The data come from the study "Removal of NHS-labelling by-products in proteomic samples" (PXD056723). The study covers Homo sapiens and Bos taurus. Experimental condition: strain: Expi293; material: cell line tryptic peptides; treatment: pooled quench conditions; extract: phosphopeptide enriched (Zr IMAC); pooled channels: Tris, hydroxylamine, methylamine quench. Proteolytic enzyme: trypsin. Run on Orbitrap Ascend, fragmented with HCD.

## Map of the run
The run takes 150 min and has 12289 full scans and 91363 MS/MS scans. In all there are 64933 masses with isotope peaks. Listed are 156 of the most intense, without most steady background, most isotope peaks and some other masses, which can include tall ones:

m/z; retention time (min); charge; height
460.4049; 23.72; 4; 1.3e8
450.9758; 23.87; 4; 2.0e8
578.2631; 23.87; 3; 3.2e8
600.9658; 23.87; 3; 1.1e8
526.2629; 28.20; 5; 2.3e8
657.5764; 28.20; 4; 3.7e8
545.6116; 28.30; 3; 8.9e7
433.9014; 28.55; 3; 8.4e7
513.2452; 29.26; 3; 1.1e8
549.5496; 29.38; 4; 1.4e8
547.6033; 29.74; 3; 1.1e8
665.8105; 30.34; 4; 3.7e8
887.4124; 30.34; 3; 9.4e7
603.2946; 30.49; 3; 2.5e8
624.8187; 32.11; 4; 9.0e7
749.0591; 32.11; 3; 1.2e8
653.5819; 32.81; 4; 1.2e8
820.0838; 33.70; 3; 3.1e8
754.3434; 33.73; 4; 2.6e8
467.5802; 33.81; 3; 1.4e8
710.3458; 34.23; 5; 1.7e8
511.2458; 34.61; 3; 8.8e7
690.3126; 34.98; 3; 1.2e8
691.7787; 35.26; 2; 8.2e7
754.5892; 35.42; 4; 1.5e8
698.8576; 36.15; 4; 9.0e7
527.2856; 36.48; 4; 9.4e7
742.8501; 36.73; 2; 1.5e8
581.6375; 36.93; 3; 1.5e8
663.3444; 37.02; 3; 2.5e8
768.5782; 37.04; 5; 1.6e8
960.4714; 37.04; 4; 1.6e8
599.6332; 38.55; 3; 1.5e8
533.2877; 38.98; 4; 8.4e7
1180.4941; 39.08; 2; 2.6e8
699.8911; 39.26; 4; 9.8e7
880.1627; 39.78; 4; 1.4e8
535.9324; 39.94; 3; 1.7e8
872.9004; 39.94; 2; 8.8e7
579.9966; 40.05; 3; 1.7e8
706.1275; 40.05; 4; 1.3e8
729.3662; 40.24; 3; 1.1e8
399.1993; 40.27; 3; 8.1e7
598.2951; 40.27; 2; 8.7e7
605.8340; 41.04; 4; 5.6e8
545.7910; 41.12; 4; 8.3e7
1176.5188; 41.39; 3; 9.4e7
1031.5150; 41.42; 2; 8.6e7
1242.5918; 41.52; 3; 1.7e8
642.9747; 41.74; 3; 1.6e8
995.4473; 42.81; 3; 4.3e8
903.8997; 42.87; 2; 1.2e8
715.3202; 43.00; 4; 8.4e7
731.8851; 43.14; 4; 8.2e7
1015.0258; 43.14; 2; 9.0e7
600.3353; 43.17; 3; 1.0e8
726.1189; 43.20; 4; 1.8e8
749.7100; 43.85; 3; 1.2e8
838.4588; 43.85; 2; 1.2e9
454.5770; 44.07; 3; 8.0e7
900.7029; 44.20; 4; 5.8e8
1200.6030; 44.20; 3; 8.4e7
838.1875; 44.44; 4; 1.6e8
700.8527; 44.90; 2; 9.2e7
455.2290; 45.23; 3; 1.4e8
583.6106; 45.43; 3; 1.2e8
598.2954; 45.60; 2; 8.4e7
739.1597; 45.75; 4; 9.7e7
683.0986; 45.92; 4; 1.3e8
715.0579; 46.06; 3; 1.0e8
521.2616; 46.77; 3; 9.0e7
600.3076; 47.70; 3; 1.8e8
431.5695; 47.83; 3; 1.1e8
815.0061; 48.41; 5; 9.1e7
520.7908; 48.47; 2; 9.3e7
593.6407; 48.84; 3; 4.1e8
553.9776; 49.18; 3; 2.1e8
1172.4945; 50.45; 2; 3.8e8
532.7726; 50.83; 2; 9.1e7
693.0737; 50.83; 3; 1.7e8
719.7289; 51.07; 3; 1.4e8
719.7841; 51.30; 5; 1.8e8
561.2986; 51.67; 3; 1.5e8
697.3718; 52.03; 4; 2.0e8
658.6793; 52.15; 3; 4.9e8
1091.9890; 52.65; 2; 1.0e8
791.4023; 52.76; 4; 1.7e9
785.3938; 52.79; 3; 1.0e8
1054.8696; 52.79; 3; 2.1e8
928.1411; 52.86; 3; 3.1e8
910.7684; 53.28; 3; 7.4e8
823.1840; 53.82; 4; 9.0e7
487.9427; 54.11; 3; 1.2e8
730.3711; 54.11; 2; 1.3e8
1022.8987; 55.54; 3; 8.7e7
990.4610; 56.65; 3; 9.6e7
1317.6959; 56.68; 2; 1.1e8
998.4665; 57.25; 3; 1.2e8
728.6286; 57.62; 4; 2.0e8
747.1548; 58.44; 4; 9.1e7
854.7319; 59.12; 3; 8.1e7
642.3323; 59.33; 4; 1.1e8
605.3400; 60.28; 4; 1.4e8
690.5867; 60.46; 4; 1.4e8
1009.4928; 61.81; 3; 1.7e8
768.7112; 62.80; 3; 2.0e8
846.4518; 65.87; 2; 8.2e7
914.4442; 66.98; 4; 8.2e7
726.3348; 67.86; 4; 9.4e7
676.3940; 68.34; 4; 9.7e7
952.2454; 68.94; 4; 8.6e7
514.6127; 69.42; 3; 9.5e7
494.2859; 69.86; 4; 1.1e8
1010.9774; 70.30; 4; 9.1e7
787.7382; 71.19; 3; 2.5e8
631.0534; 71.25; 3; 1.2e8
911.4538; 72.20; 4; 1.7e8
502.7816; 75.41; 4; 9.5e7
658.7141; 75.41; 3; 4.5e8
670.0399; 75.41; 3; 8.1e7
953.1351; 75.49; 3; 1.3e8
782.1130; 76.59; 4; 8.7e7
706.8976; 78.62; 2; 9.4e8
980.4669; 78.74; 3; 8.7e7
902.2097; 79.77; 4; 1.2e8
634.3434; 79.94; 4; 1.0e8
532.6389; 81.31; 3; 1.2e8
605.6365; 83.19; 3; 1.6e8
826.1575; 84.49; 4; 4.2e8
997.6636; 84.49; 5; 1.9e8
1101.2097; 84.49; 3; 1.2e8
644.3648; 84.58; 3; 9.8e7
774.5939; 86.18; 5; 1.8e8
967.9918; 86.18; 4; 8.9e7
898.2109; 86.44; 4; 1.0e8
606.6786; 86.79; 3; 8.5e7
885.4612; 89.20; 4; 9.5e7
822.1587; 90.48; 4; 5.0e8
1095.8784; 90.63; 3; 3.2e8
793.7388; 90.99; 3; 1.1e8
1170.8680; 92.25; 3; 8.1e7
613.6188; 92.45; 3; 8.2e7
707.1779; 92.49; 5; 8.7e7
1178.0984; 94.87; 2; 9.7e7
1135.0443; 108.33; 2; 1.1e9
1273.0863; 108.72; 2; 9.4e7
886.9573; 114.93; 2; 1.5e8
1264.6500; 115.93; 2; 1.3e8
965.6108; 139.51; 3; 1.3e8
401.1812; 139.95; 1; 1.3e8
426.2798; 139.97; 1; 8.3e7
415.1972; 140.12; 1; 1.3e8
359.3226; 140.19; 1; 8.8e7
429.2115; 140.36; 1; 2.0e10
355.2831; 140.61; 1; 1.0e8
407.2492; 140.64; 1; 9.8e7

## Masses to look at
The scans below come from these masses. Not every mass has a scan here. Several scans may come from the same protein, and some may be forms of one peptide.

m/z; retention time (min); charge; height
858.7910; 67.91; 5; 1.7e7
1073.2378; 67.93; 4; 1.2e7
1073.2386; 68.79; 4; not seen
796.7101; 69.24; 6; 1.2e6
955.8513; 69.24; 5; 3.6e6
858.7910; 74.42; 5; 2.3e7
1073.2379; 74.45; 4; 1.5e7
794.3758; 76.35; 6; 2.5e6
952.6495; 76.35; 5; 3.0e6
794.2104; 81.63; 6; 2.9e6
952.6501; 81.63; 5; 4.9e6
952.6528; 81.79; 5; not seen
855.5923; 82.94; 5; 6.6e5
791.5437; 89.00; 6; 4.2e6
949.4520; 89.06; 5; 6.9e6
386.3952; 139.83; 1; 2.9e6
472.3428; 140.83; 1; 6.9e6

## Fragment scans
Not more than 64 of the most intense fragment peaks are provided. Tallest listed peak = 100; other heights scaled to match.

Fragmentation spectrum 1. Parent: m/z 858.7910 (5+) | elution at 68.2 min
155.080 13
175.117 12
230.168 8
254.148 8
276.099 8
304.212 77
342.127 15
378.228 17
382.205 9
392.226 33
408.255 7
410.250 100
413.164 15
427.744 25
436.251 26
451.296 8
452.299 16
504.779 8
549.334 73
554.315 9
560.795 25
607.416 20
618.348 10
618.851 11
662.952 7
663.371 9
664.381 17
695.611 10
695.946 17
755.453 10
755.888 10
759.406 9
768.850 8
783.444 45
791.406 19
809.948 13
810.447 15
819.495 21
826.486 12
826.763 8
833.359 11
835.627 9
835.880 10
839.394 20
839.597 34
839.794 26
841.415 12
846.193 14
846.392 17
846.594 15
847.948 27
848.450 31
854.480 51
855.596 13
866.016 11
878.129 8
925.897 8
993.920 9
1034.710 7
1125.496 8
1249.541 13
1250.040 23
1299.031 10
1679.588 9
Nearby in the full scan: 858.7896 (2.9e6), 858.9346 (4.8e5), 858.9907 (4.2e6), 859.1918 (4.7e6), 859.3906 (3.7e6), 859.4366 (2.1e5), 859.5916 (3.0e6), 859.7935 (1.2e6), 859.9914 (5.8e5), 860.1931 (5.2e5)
What it could be:
  [+304.2071]-MLPHAPGVQM[+15.9949]QAIPEDAVHEDS[+79.9663]GDEDGEDPDK[+304.2071]R - firm
From: Histone deacetylase 2 (HDAC2, Q92769)
Matched peaks: 155.080 = PG internal, 175.117 = y1, 254.148 = PGV internal, 276.099 = QM[+15.9949] internal, 304.212 = y2^2+, 342.127 = PED internal, 382.205 = PGVQ internal, 392.226 = b4^2+, 408.255 = a1, 410.250 = y4^2+, 413.164 = PEDA internal, 427.744 = b5^2+, 436.251 = b1, 504.779 = b7^2+, 549.334 = b2, 554.315 = b8^2+, 560.795 = y7^2+, 607.416 = y2, 618.348 = b9^2+, 618.851 = b9^2+ iso1, 695.611 = y15^3+, 695.946 = y15^3+ iso1, 755.453 = a4, 755.888 = b11^2+, 768.850 = y11^2+, 783.444 = b4, 791.406 = b12^2+, 819.495 = y4, 826.486 = a5, 847.948 = b13^2+, 848.450 = b13^2+ iso1, 854.480 = b5, 866.016 = y20^3+, 993.920 = y15-H3PO4^2+, 1249.541 = y20-H3PO4^2+, 1250.040 = y20-H3PO4^2+ iso1

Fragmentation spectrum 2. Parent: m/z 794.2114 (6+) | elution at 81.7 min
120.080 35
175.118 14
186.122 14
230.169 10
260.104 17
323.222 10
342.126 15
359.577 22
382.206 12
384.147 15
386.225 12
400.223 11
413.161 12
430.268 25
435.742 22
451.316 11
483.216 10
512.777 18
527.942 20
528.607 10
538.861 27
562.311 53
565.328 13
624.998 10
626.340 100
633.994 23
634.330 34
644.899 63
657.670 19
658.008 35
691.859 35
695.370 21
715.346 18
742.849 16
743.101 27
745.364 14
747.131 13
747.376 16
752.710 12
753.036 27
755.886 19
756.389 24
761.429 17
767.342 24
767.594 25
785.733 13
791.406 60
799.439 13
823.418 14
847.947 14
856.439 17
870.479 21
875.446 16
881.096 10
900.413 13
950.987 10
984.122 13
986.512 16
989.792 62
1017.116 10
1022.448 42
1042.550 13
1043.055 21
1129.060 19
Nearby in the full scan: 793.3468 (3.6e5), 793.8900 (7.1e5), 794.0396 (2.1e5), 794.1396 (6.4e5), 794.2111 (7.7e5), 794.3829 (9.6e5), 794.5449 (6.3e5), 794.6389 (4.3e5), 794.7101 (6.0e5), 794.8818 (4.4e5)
What it could be:
  [+304.2071]-M[+15.9949]LPHAPGVQMQAIPEDAVHEDS[+79.9663]GDEDGEDPDK[+304.2071]RISIR selected as M+1 - good
From: Histone deacetylase 2 (HDAC2, Q92769)
Matched peaks: 175.118 = y1, 260.104 = QM internal, 342.126 = PED internal, 359.577 = y6^3+, 382.206 = PGVQ internal, 400.223 = b4^2+, 413.161 = PEDA internal, 430.268 = y8^3+, 435.742 = b5^2+, 512.777 = b7^2+, 538.861 = y6^2+, 562.311 = b8^2+, 565.328 = b2, 626.340 = b9^2+, 644.899 = y8^2+, 691.859 = b10^2+, 747.376 = b11-NH3^2+, 755.886 = b11^2+, 756.389 = b11^2+ iso1, 791.406 = b12^2+, 799.439 = b4, 847.947 = b13^2+, 870.479 = b5, 1022.448 = y24^3+

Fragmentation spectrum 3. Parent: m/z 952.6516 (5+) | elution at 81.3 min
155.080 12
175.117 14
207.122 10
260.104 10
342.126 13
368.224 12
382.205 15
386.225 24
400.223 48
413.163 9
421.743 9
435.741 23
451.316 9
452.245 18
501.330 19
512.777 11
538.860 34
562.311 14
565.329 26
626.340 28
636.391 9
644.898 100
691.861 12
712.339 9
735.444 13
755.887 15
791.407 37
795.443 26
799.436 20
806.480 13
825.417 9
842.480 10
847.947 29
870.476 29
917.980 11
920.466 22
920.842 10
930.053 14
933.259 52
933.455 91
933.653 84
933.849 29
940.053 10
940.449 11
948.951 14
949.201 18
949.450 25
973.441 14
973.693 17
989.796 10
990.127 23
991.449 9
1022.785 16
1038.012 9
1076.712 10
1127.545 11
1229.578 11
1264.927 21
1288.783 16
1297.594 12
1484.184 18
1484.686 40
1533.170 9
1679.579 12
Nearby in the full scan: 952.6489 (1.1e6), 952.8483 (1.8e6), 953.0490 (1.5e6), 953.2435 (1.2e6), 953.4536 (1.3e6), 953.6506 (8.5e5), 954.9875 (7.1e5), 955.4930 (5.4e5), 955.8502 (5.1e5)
Against scan 1, the neutral mass is about 469.30 Da heavier. The peaks in common include scan 1's b11^2+, b12^2+, b13^2+ and y1. Moved by the same mass, divided by the ion's charge: scan 1's y2 to 1076.712 (y6 here), y2^2+ to 538.860 (y6^2+ here), y4 to 1288.783 (y8 here), y4^2+ to 644.898 (y8^2+ here), y7^2+ to 795.443 (y11^2+ here).
What it could be:
  [+304.2071]-M[+15.9949]LPHAPGVQMQAIPEDAVHEDS[+79.9663]GDEDGEDPDK[+304.2071]RISIR - firm
From: Histone deacetylase 2 (HDAC2, Q92769)
Matched peaks: 155.080 = PG internal, 175.117 = y1, 260.104 = QM internal, 342.126 = PED internal, 382.205 = PGVQ internal, 400.223 = b4^2+, 413.163 = PEDA internal, 435.741 = b5^2+, 452.245 = b1, 501.330 = b2-CH4SO, 512.777 = b7^2+, 538.860 = y6^2+, 562.311 = b8^2+, 565.329 = b2, 626.340 = b9^2+, 636.391 = y8-NH3^2+, 644.898 = y8^2+, 691.861 = b10^2+, 735.444 = b4-CH4SO, 755.887 = b11^2+, 791.407 = b12^2+, 795.443 = y11^2+, 799.436 = b4, 806.480 = b5-CH4SO, 842.480 = a5, 847.947 = b13^2+, 870.476 = b5, 1038.012 = y16-H3PO4^2+, 1076.712 = y6, 1288.783 = y8, 1484.184 = y24-H3PO4^2+, 1484.686 = y24-H3PO4^2+ iso1, 1533.170 = y24^2+

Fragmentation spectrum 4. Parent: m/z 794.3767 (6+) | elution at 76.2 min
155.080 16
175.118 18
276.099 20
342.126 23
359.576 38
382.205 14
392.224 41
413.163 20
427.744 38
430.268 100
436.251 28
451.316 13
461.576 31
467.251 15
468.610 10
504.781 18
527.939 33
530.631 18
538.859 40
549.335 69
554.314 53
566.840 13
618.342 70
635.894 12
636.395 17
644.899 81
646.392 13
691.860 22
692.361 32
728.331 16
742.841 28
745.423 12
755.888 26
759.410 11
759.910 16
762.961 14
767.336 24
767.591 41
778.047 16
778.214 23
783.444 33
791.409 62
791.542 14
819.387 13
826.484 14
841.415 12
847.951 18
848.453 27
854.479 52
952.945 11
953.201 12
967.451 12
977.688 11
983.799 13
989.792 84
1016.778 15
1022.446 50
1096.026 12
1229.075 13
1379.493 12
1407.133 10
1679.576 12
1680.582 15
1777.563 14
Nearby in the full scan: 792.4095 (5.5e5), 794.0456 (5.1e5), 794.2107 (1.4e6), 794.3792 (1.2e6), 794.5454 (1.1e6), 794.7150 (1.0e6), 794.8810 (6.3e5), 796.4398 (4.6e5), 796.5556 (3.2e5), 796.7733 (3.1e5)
What it could be:
  [+304.2071]-MLPHAPGVQM[+15.9949]QAIPEDAVHEDS[+79.9663]GDEDGEDPDK[+304.2071]RISIR selected as M+2 - good
From: Histone deacetylase 2 (HDAC2, Q92769)
Matched peaks: 155.080 = PG internal, 175.118 = y1, 276.099 = QM[+15.9949] internal, 342.126 = PED internal, 359.576 = y6^3+, 382.205 = PGVQ internal, 392.224 = b4^2+, 413.163 = PEDA internal, 427.744 = b5^2+, 430.268 = y8^3+, 436.251 = b1, 468.610 = y9^3+, 504.781 = b7^2+, 530.631 = y11^3+, 538.859 = y6^2+, 549.335 = b2, 554.314 = b8^2+, 618.342 = b9^2+, 635.894 = y8-H2O^2+, 636.395 = y8-H2O^2+ iso1, 644.899 = y8^2+, 646.392 = b3, 691.860 = b10^2+, 692.361 = b10^2+ iso1, 755.888 = b11^2+, 783.444 = b4, 791.409 = b12^2+, 826.484 = a5, 847.951 = b13^2+, 848.453 = b13^2+ iso1, 854.479 = b5, 1022.446 = y24^3+

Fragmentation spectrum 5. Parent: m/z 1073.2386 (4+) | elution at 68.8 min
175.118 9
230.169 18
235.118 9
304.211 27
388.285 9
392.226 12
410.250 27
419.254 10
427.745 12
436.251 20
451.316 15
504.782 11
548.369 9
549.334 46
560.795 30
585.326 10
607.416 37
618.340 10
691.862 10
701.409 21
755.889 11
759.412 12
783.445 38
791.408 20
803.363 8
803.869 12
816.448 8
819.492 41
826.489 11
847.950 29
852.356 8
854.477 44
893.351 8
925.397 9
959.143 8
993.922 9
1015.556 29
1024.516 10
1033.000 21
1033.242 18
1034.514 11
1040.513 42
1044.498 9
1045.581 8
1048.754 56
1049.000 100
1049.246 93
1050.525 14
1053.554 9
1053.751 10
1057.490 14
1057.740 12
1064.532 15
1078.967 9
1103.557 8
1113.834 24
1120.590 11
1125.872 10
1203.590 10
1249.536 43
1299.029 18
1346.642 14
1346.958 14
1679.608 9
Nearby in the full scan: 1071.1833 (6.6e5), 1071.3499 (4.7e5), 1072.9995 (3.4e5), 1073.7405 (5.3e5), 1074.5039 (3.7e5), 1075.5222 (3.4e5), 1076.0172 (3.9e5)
The same neutral mass as scan 1, at another charge. The peaks in common include that scan's b12^2+, b13^2+, y1, y2, y2^2+, y4, y4^2+ and y7^2+.
What it could be:
  [+304.2071]-MLPHAPGVQM[+15.9949]QAIPEDAVHEDS[+79.9663]GDEDGEDPDK[+304.2071]R - firm
From: Histone deacetylase 2 (HDAC2, Q92769)
Matched peaks: 175.118 = y1, 235.118 = PH internal, 304.211 = y2^2+, 392.226 = b4^2+, 410.250 = y4^2+, 427.745 = b5^2+, 436.251 = b1, 504.782 = b7^2+, 549.334 = b2, 560.795 = y7^2+, 607.416 = y2, 618.340 = b9^2+, 691.862 = b10^2+, 755.889 = b11^2+, 783.445 = b4, 791.408 = b12^2+, 803.363 = y12-H3PO4^2+, 803.869 = y12-H3PO4^2+ iso1, 819.492 = y4, 826.489 = a5, 847.950 = b13^2+, 852.356 = y12^2+, 854.477 = b5, 925.397 = y14-H3PO4^2+, 993.922 = y15-H3PO4^2+, 1103.557 = b18^2+, 1120.590 = y7, 1249.536 = y20-H3PO4^2+, 1346.642 = y9-H2O

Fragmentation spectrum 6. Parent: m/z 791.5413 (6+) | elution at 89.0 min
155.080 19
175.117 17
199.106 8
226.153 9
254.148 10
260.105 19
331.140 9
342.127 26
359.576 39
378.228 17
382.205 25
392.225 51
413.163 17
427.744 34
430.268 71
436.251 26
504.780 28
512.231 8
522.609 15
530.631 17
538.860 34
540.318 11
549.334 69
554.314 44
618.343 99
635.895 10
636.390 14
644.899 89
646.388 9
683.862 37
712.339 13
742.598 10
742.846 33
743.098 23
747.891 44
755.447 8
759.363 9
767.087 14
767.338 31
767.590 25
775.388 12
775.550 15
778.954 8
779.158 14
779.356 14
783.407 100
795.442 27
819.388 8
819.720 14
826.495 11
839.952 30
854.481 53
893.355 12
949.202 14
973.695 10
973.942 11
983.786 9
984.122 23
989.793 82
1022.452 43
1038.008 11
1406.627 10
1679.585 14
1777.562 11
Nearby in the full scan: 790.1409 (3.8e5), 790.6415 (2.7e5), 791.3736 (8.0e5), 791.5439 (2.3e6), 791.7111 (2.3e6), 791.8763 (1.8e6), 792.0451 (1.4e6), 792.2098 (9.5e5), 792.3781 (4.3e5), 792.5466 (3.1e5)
What it could be:
  [+304.2071]-MLPHAPGVQMQAIPEDAVHEDS[+79.9663]GDEDGEDPDK[+304.2071]RISIR selected as M+1 - good
From: Histone deacetylase 2 (HDAC2, Q92769)
Matched peaks: 155.080 = PG internal, 175.117 = y1, 254.148 = PGV internal, 260.105 = QM internal, 331.140 = MQA internal, 342.127 = PED internal, 359.576 = y6^3+, 382.205 = PGVQ internal, 392.225 = b4^2+, 413.163 = PEDA internal, 427.744 = b5^2+, 430.268 = y8^3+, 436.251 = b1, 504.780 = b7^2+, 512.231 = PEDAV internal, 530.631 = y11^3+, 538.860 = y6^2+, 549.334 = b2, 554.314 = b8^2+, 618.343 = b9^2+, 635.895 = y8-H2O^2+, 636.390 = y8-NH3^2+, 644.899 = y8^2+, 646.388 = b3, 683.862 = b10^2+, 747.891 = b11^2+, 783.407 = b12^2+, 795.442 = y11^2+, 839.952 = b13^2+, 854.481 = b5, 1022.452 = y24^3+, 1038.008 = y16-H3PO4^2+

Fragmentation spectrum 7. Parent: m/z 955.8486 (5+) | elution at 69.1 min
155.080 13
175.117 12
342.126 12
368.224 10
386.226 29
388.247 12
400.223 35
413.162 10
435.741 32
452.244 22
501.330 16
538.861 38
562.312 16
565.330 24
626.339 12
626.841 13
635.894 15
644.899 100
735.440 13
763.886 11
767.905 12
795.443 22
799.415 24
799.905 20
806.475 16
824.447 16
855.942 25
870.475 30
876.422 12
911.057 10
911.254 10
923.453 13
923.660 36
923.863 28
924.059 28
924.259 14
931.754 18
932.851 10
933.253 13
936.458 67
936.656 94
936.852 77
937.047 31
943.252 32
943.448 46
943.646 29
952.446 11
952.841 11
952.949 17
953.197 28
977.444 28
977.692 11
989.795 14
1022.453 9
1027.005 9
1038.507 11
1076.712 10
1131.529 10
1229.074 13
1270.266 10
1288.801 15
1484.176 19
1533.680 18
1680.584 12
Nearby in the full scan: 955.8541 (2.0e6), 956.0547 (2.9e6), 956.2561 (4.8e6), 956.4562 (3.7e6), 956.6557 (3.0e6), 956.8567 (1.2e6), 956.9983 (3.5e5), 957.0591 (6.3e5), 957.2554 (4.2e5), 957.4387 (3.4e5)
Relative to scan 3, the neutral mass is about 15.99 Da heavier. Recurring here: that scan's b8^2+, b9^2+, y1, y6, y6^2+, y8, y8^2+ and y11^2+. Moved by the same mass, divided by the ion's charge: that scan's b11^2+ to 763.886, b13^2+ to 855.942.
What it could be:
  [+304.2071]-M[+15.9949]LPHAPGVQM[+15.9949]QAIPEDAVHEDS[+79.9663]GDEDGEDPDK[+304.2071]RISIR - good
From: Histone deacetylase 2 (HDAC2, Q92769)
Matched peaks: 175.117 = y1, 342.126 = PED internal, 400.223 = b4^2+, 413.162 = PEDA internal, 435.741 = b5^2+, 452.244 = b1, 501.330 = b2-CH4SO, 538.861 = y6^2+, 562.312 = b8^2+, 565.330 = b2, 626.339 = b9^2+, 626.841 = b9^2+ iso1, 635.894 = y8-H2O^2+, 644.899 = y8^2+, 735.440 = b4-CH4SO, 763.886 = b11^2+, 795.443 = y11^2+, 806.475 = b5-CH4SO, 855.942 = b13^2+, 870.475 = b5, 952.446 = p-NH3^5+, 1022.453 = y24^3+, 1076.712 = y6, 1288.801 = y8, 1484.176 = y24-H3PO4^2+

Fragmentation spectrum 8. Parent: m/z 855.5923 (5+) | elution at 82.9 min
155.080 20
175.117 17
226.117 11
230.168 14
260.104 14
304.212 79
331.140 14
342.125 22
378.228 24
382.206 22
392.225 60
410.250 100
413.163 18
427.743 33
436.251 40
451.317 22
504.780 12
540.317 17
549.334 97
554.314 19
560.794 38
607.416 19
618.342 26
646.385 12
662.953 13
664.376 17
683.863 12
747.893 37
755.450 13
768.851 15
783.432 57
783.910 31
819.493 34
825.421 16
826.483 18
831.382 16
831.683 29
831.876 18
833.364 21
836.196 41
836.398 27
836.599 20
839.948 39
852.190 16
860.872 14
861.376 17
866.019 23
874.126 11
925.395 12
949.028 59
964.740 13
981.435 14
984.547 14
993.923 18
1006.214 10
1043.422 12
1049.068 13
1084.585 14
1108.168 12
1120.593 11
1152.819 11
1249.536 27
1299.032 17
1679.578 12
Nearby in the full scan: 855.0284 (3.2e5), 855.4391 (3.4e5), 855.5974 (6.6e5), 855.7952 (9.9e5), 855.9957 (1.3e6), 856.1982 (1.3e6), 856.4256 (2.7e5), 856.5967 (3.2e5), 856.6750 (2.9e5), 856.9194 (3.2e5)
Against scan 1, the neutral mass is about 15.99 Da lighter. Recurring here: that scan's y1, y2, y2^2+, y4, y4^2+, y7^2+, y11^2+ and y20^3+. Shifted by that mass, divided by the ion's charge: scan 1's b11^2+ to 747.893, b13^2+ to 839.948.
What it could be:
  [+304.2071]-MLPHAPGVQMQAIPEDAVHEDS[+79.9663]GDEDGEDPDK[+304.2071]R - firm
From: Histone deacetylase 2 (HDAC2, Q92769)
Matched peaks: 155.080 = PG internal, 175.117 = y1, 226.117 = APG internal, 260.104 = QM internal, 304.212 = y2^2+, 331.140 = MQA internal, 342.125 = PED internal, 382.206 = PGVQ internal, 392.225 = b4^2+, 410.250 = y4^2+, 413.163 = PEDA internal, 427.743 = b5^2+, 436.251 = b1, 504.780 = b7^2+, 549.334 = b2, 554.314 = b8^2+, 560.794 = y7^2+, 607.416 = y2, 618.342 = b9^2+, 646.385 = b3, 683.863 = b10^2+, 747.893 = b11^2+, 768.851 = y11^2+, 819.493 = y4, 839.948 = b13^2+, 852.190 = p-NH3^5+, 860.872 = y13-H3PO4^2+, 861.376 = y13-H3PO4^2+ iso1, 866.019 = y20^3+, 925.395 = y14-H3PO4^2+, 993.923 = y15-H3PO4^2+, 1249.536 = y20-H3PO4^2+

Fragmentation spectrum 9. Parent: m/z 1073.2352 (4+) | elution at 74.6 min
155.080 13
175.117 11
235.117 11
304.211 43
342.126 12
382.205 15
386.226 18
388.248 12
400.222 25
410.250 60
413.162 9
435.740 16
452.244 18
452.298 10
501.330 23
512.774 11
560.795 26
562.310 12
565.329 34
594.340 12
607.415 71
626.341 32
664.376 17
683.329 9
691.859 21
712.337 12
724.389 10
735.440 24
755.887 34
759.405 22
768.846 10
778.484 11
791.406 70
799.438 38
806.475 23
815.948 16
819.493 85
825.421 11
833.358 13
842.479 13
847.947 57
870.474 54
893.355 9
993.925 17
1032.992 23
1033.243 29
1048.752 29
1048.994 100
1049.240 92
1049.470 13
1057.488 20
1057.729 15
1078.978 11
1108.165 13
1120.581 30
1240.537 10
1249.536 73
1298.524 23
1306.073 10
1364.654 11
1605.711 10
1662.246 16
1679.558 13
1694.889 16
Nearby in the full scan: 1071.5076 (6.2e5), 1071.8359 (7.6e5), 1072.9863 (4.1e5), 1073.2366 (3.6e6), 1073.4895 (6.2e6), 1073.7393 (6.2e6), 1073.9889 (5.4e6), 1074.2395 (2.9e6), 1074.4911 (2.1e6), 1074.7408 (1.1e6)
The same neutral mass as scan 1, in a different charge state, but 6 min later. A modification may sit on another residue here, which would move the fragments between the two sites. Recurring here: scan 1's b13^2+, y1, y2, y2^2+, y4, y4^2+, y7^2+ and y11^2+.
What it could be:
  [+304.2071]-M[+15.9949]LPHAPGVQMQAIPEDAVHEDS[+79.9663]GDEDGEDPDK[+304.2071]R - firm
From: Histone deacetylase 2 (HDAC2, Q92769)
Matched peaks: 155.080 = PG internal, 175.117 = y1, 235.117 = PH internal, 304.211 = y2^2+, 342.126 = PED internal, 382.205 = PGVQ internal, 400.222 = b4^2+, 410.250 = y4^2+, 413.162 = PEDA internal, 435.740 = b5^2+, 452.244 = b1, 501.330 = b2-CH4SO, 512.774 = b7^2+, 560.795 = y7^2+, 562.310 = b8^2+, 565.329 = b2, 607.415 = y2, 626.341 = b9^2+, 691.859 = b10^2+, 735.440 = b4-CH4SO, 755.887 = b11^2+, 768.846 = y11^2+, 791.406 = b12^2+, 799.438 = b4, 806.475 = b5-CH4SO, 819.493 = y4, 842.479 = a5, 847.947 = b13^2+, 870.474 = b5, 993.925 = y15-H3PO4^2+, 1078.978 = y17-H3PO4^2+, 1120.581 = y7, 1249.536 = y20-H3PO4^2+, 1298.524 = y20^2+, 1306.073 = y21-H3PO4^2+, 1364.654 = y9, 1605.711 = y12-H3PO4, 1694.889 = b13

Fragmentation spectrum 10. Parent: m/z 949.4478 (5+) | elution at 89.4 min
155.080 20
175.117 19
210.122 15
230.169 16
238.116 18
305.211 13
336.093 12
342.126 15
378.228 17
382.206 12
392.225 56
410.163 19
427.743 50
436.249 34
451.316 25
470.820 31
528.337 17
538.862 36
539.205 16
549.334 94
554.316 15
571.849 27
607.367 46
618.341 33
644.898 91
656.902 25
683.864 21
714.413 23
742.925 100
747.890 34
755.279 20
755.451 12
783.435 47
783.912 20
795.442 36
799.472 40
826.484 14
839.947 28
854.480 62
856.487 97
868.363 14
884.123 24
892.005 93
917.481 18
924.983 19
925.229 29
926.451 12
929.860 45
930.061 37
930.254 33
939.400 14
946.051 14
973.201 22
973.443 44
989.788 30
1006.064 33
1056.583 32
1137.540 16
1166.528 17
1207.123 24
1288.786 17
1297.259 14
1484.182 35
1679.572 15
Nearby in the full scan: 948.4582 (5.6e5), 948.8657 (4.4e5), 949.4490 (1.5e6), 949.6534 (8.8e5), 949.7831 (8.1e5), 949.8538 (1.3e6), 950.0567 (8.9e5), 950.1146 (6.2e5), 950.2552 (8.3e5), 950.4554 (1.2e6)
Against scan 3, this peptide measures about 16.02 Da lighter. The peaks in common include scan 3's y1, y6^2+, y8, y8^2+ and y11^2+. Moved by the same mass, divided by the ion's charge: scan 3's b8^2+ to 554.316, b9^2+ to 618.341, b10^2+ to 683.864, b11^2+ to 747.890, b13^2+ to 839.947.
What it could be:
  [+304.2071]-MLPHAPGVQMQAIPEDAVHEDS[+79.9663]GDEDGEDPDK[+304.2071]RISIR - good
From: Histone deacetylase 2 (HDAC2, Q92769)
Matched peaks: 175.117 = y1, 305.211 = intact tag, 342.126 = PED internal, 382.206 = PGVQ internal, 392.225 = b4^2+, 427.743 = b5^2+, 436.249 = b1, 538.862 = y6^2+, 549.334 = b2, 554.316 = b8^2+, 618.341 = b9^2+, 644.898 = y8^2+, 683.864 = b10^2+, 747.890 = b11^2+, 795.442 = y11^2+, 826.484 = a5, 839.947 = b13^2+, 854.480 = b5, 917.481 = y13^2+, 929.860 = p-H3PO4^5+, 930.061 = p-H3PO4^5+ iso1, 930.254 = p-H3PO4^5+ iso2, 946.051 = p-NH3^5+, 1288.786 = y8, 1297.259 = y32^3+, 1484.182 = y24-H3PO4^2+

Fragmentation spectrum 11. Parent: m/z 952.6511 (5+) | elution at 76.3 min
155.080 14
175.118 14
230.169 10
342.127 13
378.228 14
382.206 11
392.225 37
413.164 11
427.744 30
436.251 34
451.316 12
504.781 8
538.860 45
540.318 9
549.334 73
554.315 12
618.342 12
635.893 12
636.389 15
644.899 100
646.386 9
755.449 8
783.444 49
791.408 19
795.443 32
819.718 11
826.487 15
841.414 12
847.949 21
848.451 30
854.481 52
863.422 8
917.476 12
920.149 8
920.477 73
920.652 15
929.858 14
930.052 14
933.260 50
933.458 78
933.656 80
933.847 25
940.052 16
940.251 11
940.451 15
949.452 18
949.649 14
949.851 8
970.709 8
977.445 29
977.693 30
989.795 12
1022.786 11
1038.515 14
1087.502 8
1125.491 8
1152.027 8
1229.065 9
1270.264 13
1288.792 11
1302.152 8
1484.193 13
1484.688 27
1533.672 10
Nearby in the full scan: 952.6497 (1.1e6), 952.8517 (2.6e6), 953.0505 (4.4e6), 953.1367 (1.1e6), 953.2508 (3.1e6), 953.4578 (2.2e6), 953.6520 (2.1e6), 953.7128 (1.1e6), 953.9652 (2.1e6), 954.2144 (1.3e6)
Same precursor as scan 3, but 5 min earlier. A modification may sit on another residue here, which would move the fragments between the two sites. Recurring here: scan 3's b12^2+, b13^2+, y1, y6^2+, y8, y8^2+ and y11^2+.
What it could be:
  [+304.2071]-MLPHAPGVQM[+15.9949]QAIPEDAVHEDS[+79.9663]GDEDGEDPDK[+304.2071]RISIR - good
From: Histone deacetylase 2 (HDAC2, Q92769)
Matched peaks: 155.080 = PG internal, 175.118 = y1, 342.127 = PED internal, 382.206 = PGVQ internal, 392.225 = b4^2+, 413.164 = PEDA internal, 427.744 = b5^2+, 436.251 = b1, 504.781 = b7^2+, 538.860 = y6^2+, 549.334 = b2, 554.315 = b8^2+, 618.342 = b9^2+, 635.893 = y8-H2O^2+, 636.389 = y8-NH3^2+, 644.899 = y8^2+, 646.386 = b3, 755.449 = a4, 783.444 = b4, 791.408 = b12^2+, 795.443 = y11^2+, 826.487 = a5, 847.949 = b13^2+, 848.451 = b13^2+ iso1, 854.481 = b5, 917.476 = y13^2+, 1288.792 = y8, 1484.193 = y24-H3PO4^2+, 1484.688 = y24-H3PO4^2+ iso1

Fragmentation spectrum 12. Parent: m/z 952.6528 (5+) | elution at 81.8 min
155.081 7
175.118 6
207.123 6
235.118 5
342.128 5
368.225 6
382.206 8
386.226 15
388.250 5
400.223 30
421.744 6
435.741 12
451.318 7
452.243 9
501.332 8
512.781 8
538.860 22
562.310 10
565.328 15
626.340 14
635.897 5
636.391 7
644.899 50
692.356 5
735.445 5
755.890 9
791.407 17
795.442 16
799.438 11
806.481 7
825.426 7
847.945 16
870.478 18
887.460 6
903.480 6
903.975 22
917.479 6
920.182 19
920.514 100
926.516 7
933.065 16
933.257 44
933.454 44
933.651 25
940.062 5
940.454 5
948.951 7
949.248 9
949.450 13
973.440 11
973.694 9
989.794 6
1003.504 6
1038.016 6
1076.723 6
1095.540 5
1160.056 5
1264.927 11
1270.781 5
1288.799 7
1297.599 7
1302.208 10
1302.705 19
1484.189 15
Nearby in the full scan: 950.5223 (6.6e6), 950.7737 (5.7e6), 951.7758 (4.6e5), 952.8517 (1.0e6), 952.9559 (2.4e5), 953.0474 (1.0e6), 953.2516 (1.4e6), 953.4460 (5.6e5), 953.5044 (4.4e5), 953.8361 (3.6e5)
The same precursor as scan 3 and at about the same time. Recurring here: scan 3's b12^2+, b13^2+, y1, y6, y6^2+, y8, y8^2+ and y11^2+.
What it could be:
  [+304.2071]-M[+15.9949]LPHAPGVQMQAIPEDAVHEDS[+79.9663]GDEDGEDPDK[+304.2071]RISIR - firm
From: Histone deacetylase 2 (HDAC2, Q92769)
Matched peaks: 155.081 = PG internal, 175.118 = y1, 207.123 = PH-CO internal, 235.118 = PH internal, 342.128 = PED internal, 382.206 = PGVQ internal, 400.223 = b4^2+, 435.741 = b5^2+, 452.243 = b1, 501.332 = b2-CH4SO, 512.781 = b7^2+, 538.860 = y6^2+, 562.310 = b8^2+, 565.328 = b2, 626.340 = b9^2+, 635.897 = y8-H2O^2+, 636.391 = y8-NH3^2+, 644.899 = y8^2+, 735.445 = b4-CH4SO, 755.890 = b11^2+, 791.407 = b12^2+, 795.442 = y11^2+, 799.438 = b4, 806.481 = b5-CH4SO, 847.945 = b13^2+, 870.478 = b5, 887.460 = b14-H2O^2+, 917.479 = y13^2+, 933.065 = p-H3PO4^5+, 949.248 = p-NH3^5+, 949.450 = p-NH3^5+ iso1, 1003.504 = y15^2+, 1038.016 = y16-H3PO4^2+, 1076.723 = y6, 1095.540 = y17-H3PO4^2+, 1160.056 = y18-H3PO4^2+, 1270.781 = y8-H2O, 1288.799 = y8, 1484.189 = y24-H3PO4^2+

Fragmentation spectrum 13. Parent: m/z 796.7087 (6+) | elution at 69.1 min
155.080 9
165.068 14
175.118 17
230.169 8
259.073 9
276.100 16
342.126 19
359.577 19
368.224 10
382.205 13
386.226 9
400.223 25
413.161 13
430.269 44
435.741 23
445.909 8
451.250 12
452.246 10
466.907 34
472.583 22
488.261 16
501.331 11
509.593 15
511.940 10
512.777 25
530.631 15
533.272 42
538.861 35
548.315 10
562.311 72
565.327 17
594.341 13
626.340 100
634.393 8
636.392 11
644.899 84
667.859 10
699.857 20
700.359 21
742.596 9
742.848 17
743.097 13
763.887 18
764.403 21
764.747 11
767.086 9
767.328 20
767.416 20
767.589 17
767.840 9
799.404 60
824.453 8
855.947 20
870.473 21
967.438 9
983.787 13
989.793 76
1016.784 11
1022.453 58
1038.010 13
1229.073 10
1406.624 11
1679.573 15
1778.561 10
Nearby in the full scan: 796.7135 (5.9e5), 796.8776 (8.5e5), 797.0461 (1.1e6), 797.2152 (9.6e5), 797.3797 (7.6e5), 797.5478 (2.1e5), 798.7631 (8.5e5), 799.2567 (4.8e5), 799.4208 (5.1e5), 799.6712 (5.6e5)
The same neutral mass as scan 7, in a different charge state and at about the same time. Shared peaks include scan 7's b8^2+, b9^2+, b11^2+, b13^2+, y1, y6^2+, y8^2+ and y24^3+.
What it could be:
  [+304.2071]-M[+15.9949]LPHAPGVQM[+15.9949]QAIPEDAVHEDS[+79.9663]GDEDGEDPDK[+304.2071]RISIR - good
From: Histone deacetylase 2 (HDAC2, Q92769)
Matched peaks: 155.080 = PG internal, 175.118 = y1, 276.100 = QM[+15.9949] internal, 342.126 = PED internal, 359.577 = y6^3+, 382.205 = PGVQ internal, 400.223 = b4^2+, 413.161 = PEDA internal, 430.269 = y8^3+, 435.741 = b5^2+, 452.246 = b1, 501.331 = b2-CH4SO, 512.777 = b7^2+, 530.631 = y11^3+, 538.861 = y6^2+, 562.311 = b8^2+, 565.327 = b2, 626.340 = b9^2+, 634.393 = a3, 636.392 = y8-NH3^2+, 644.899 = y8^2+, 699.857 = b10^2+, 700.359 = b10^2+ iso1, 763.887 = b11^2+, 799.404 = b12^2+, 855.947 = b13^2+, 870.473 = b5, 1022.453 = y24^3+, 1038.010 = y16-H3PO4^2+

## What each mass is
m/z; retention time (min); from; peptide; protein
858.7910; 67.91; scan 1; [+304.2071]-MLPHAPGVQM[+15.9949]QAIPEDAVHEDS[+79.9663]GDEDGEDPDK[+304.2071]R; HDAC2
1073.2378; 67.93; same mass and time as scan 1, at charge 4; [+304.2071]-MLPHAPGVQM[+15.9949]QAIPEDAVHEDS[+79.9663]GDEDGEDPDK[+304.2071]R; HDAC2
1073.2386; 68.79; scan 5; [+304.2071]-MLPHAPGVQM[+15.9949]QAIPEDAVHEDS[+79.9663]GDEDGEDPDK[+304.2071]R; HDAC2
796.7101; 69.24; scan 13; [+304.2071]-M[+15.9949]LPHAPGVQM[+15.9949]QAIPEDAVHEDS[+79.9663]GDEDGEDPDK[+304.2071]RISIR; HDAC2
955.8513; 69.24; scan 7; [+304.2071]-M[+15.9949]LPHAPGVQM[+15.9949]QAIPEDAVHEDS[+79.9663]GDEDGEDPDK[+304.2071]RISIR; HDAC2
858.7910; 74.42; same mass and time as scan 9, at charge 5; [+304.2071]-M[+15.9949]LPHAPGVQMQAIPEDAVHEDS[+79.9663]GDEDGEDPDK[+304.2071]R; HDAC2
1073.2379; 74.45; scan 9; [+304.2071]-M[+15.9949]LPHAPGVQMQAIPEDAVHEDS[+79.9663]GDEDGEDPDK[+304.2071]R; HDAC2
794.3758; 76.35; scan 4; [+304.2071]-MLPHAPGVQM[+15.9949]QAIPEDAVHEDS[+79.9663]GDEDGEDPDK[+304.2071]RISIR selected as M+2; HDAC2
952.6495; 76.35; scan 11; [+304.2071]-MLPHAPGVQM[+15.9949]QAIPEDAVHEDS[+79.9663]GDEDGEDPDK[+304.2071]RISIR; HDAC2
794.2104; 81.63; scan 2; [+304.2071]-M[+15.9949]LPHAPGVQMQAIPEDAVHEDS[+79.9663]GDEDGEDPDK[+304.2071]RISIR selected as M+1; HDAC2
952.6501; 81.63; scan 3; [+304.2071]-M[+15.9949]LPHAPGVQMQAIPEDAVHEDS[+79.9663]GDEDGEDPDK[+304.2071]RISIR; HDAC2
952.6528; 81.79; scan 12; [+304.2071]-M[+15.9949]LPHAPGVQMQAIPEDAVHEDS[+79.9663]GDEDGEDPDK[+304.2071]RISIR; HDAC2
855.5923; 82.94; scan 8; [+304.2071]-MLPHAPGVQMQAIPEDAVHEDS[+79.9663]GDEDGEDPDK[+304.2071]R; HDAC2
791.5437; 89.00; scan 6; [+304.2071]-MLPHAPGVQMQAIPEDAVHEDS[+79.9663]GDEDGEDPDK[+304.2071]RISIR selected as M+1; HDAC2
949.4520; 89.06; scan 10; [+304.2071]-MLPHAPGVQMQAIPEDAVHEDS[+79.9663]GDEDGEDPDK[+304.2071]RISIR; HDAC2
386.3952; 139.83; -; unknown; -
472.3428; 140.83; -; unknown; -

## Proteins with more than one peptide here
- Scans 1, 2, 3, 4, 5, 6, 7, 8, 9, 10, 11, 12 and 13: 2 peptides of Histone deacetylase 2 (HDAC2, Q92769). These scans cover residues 373-409 of its 488 residues.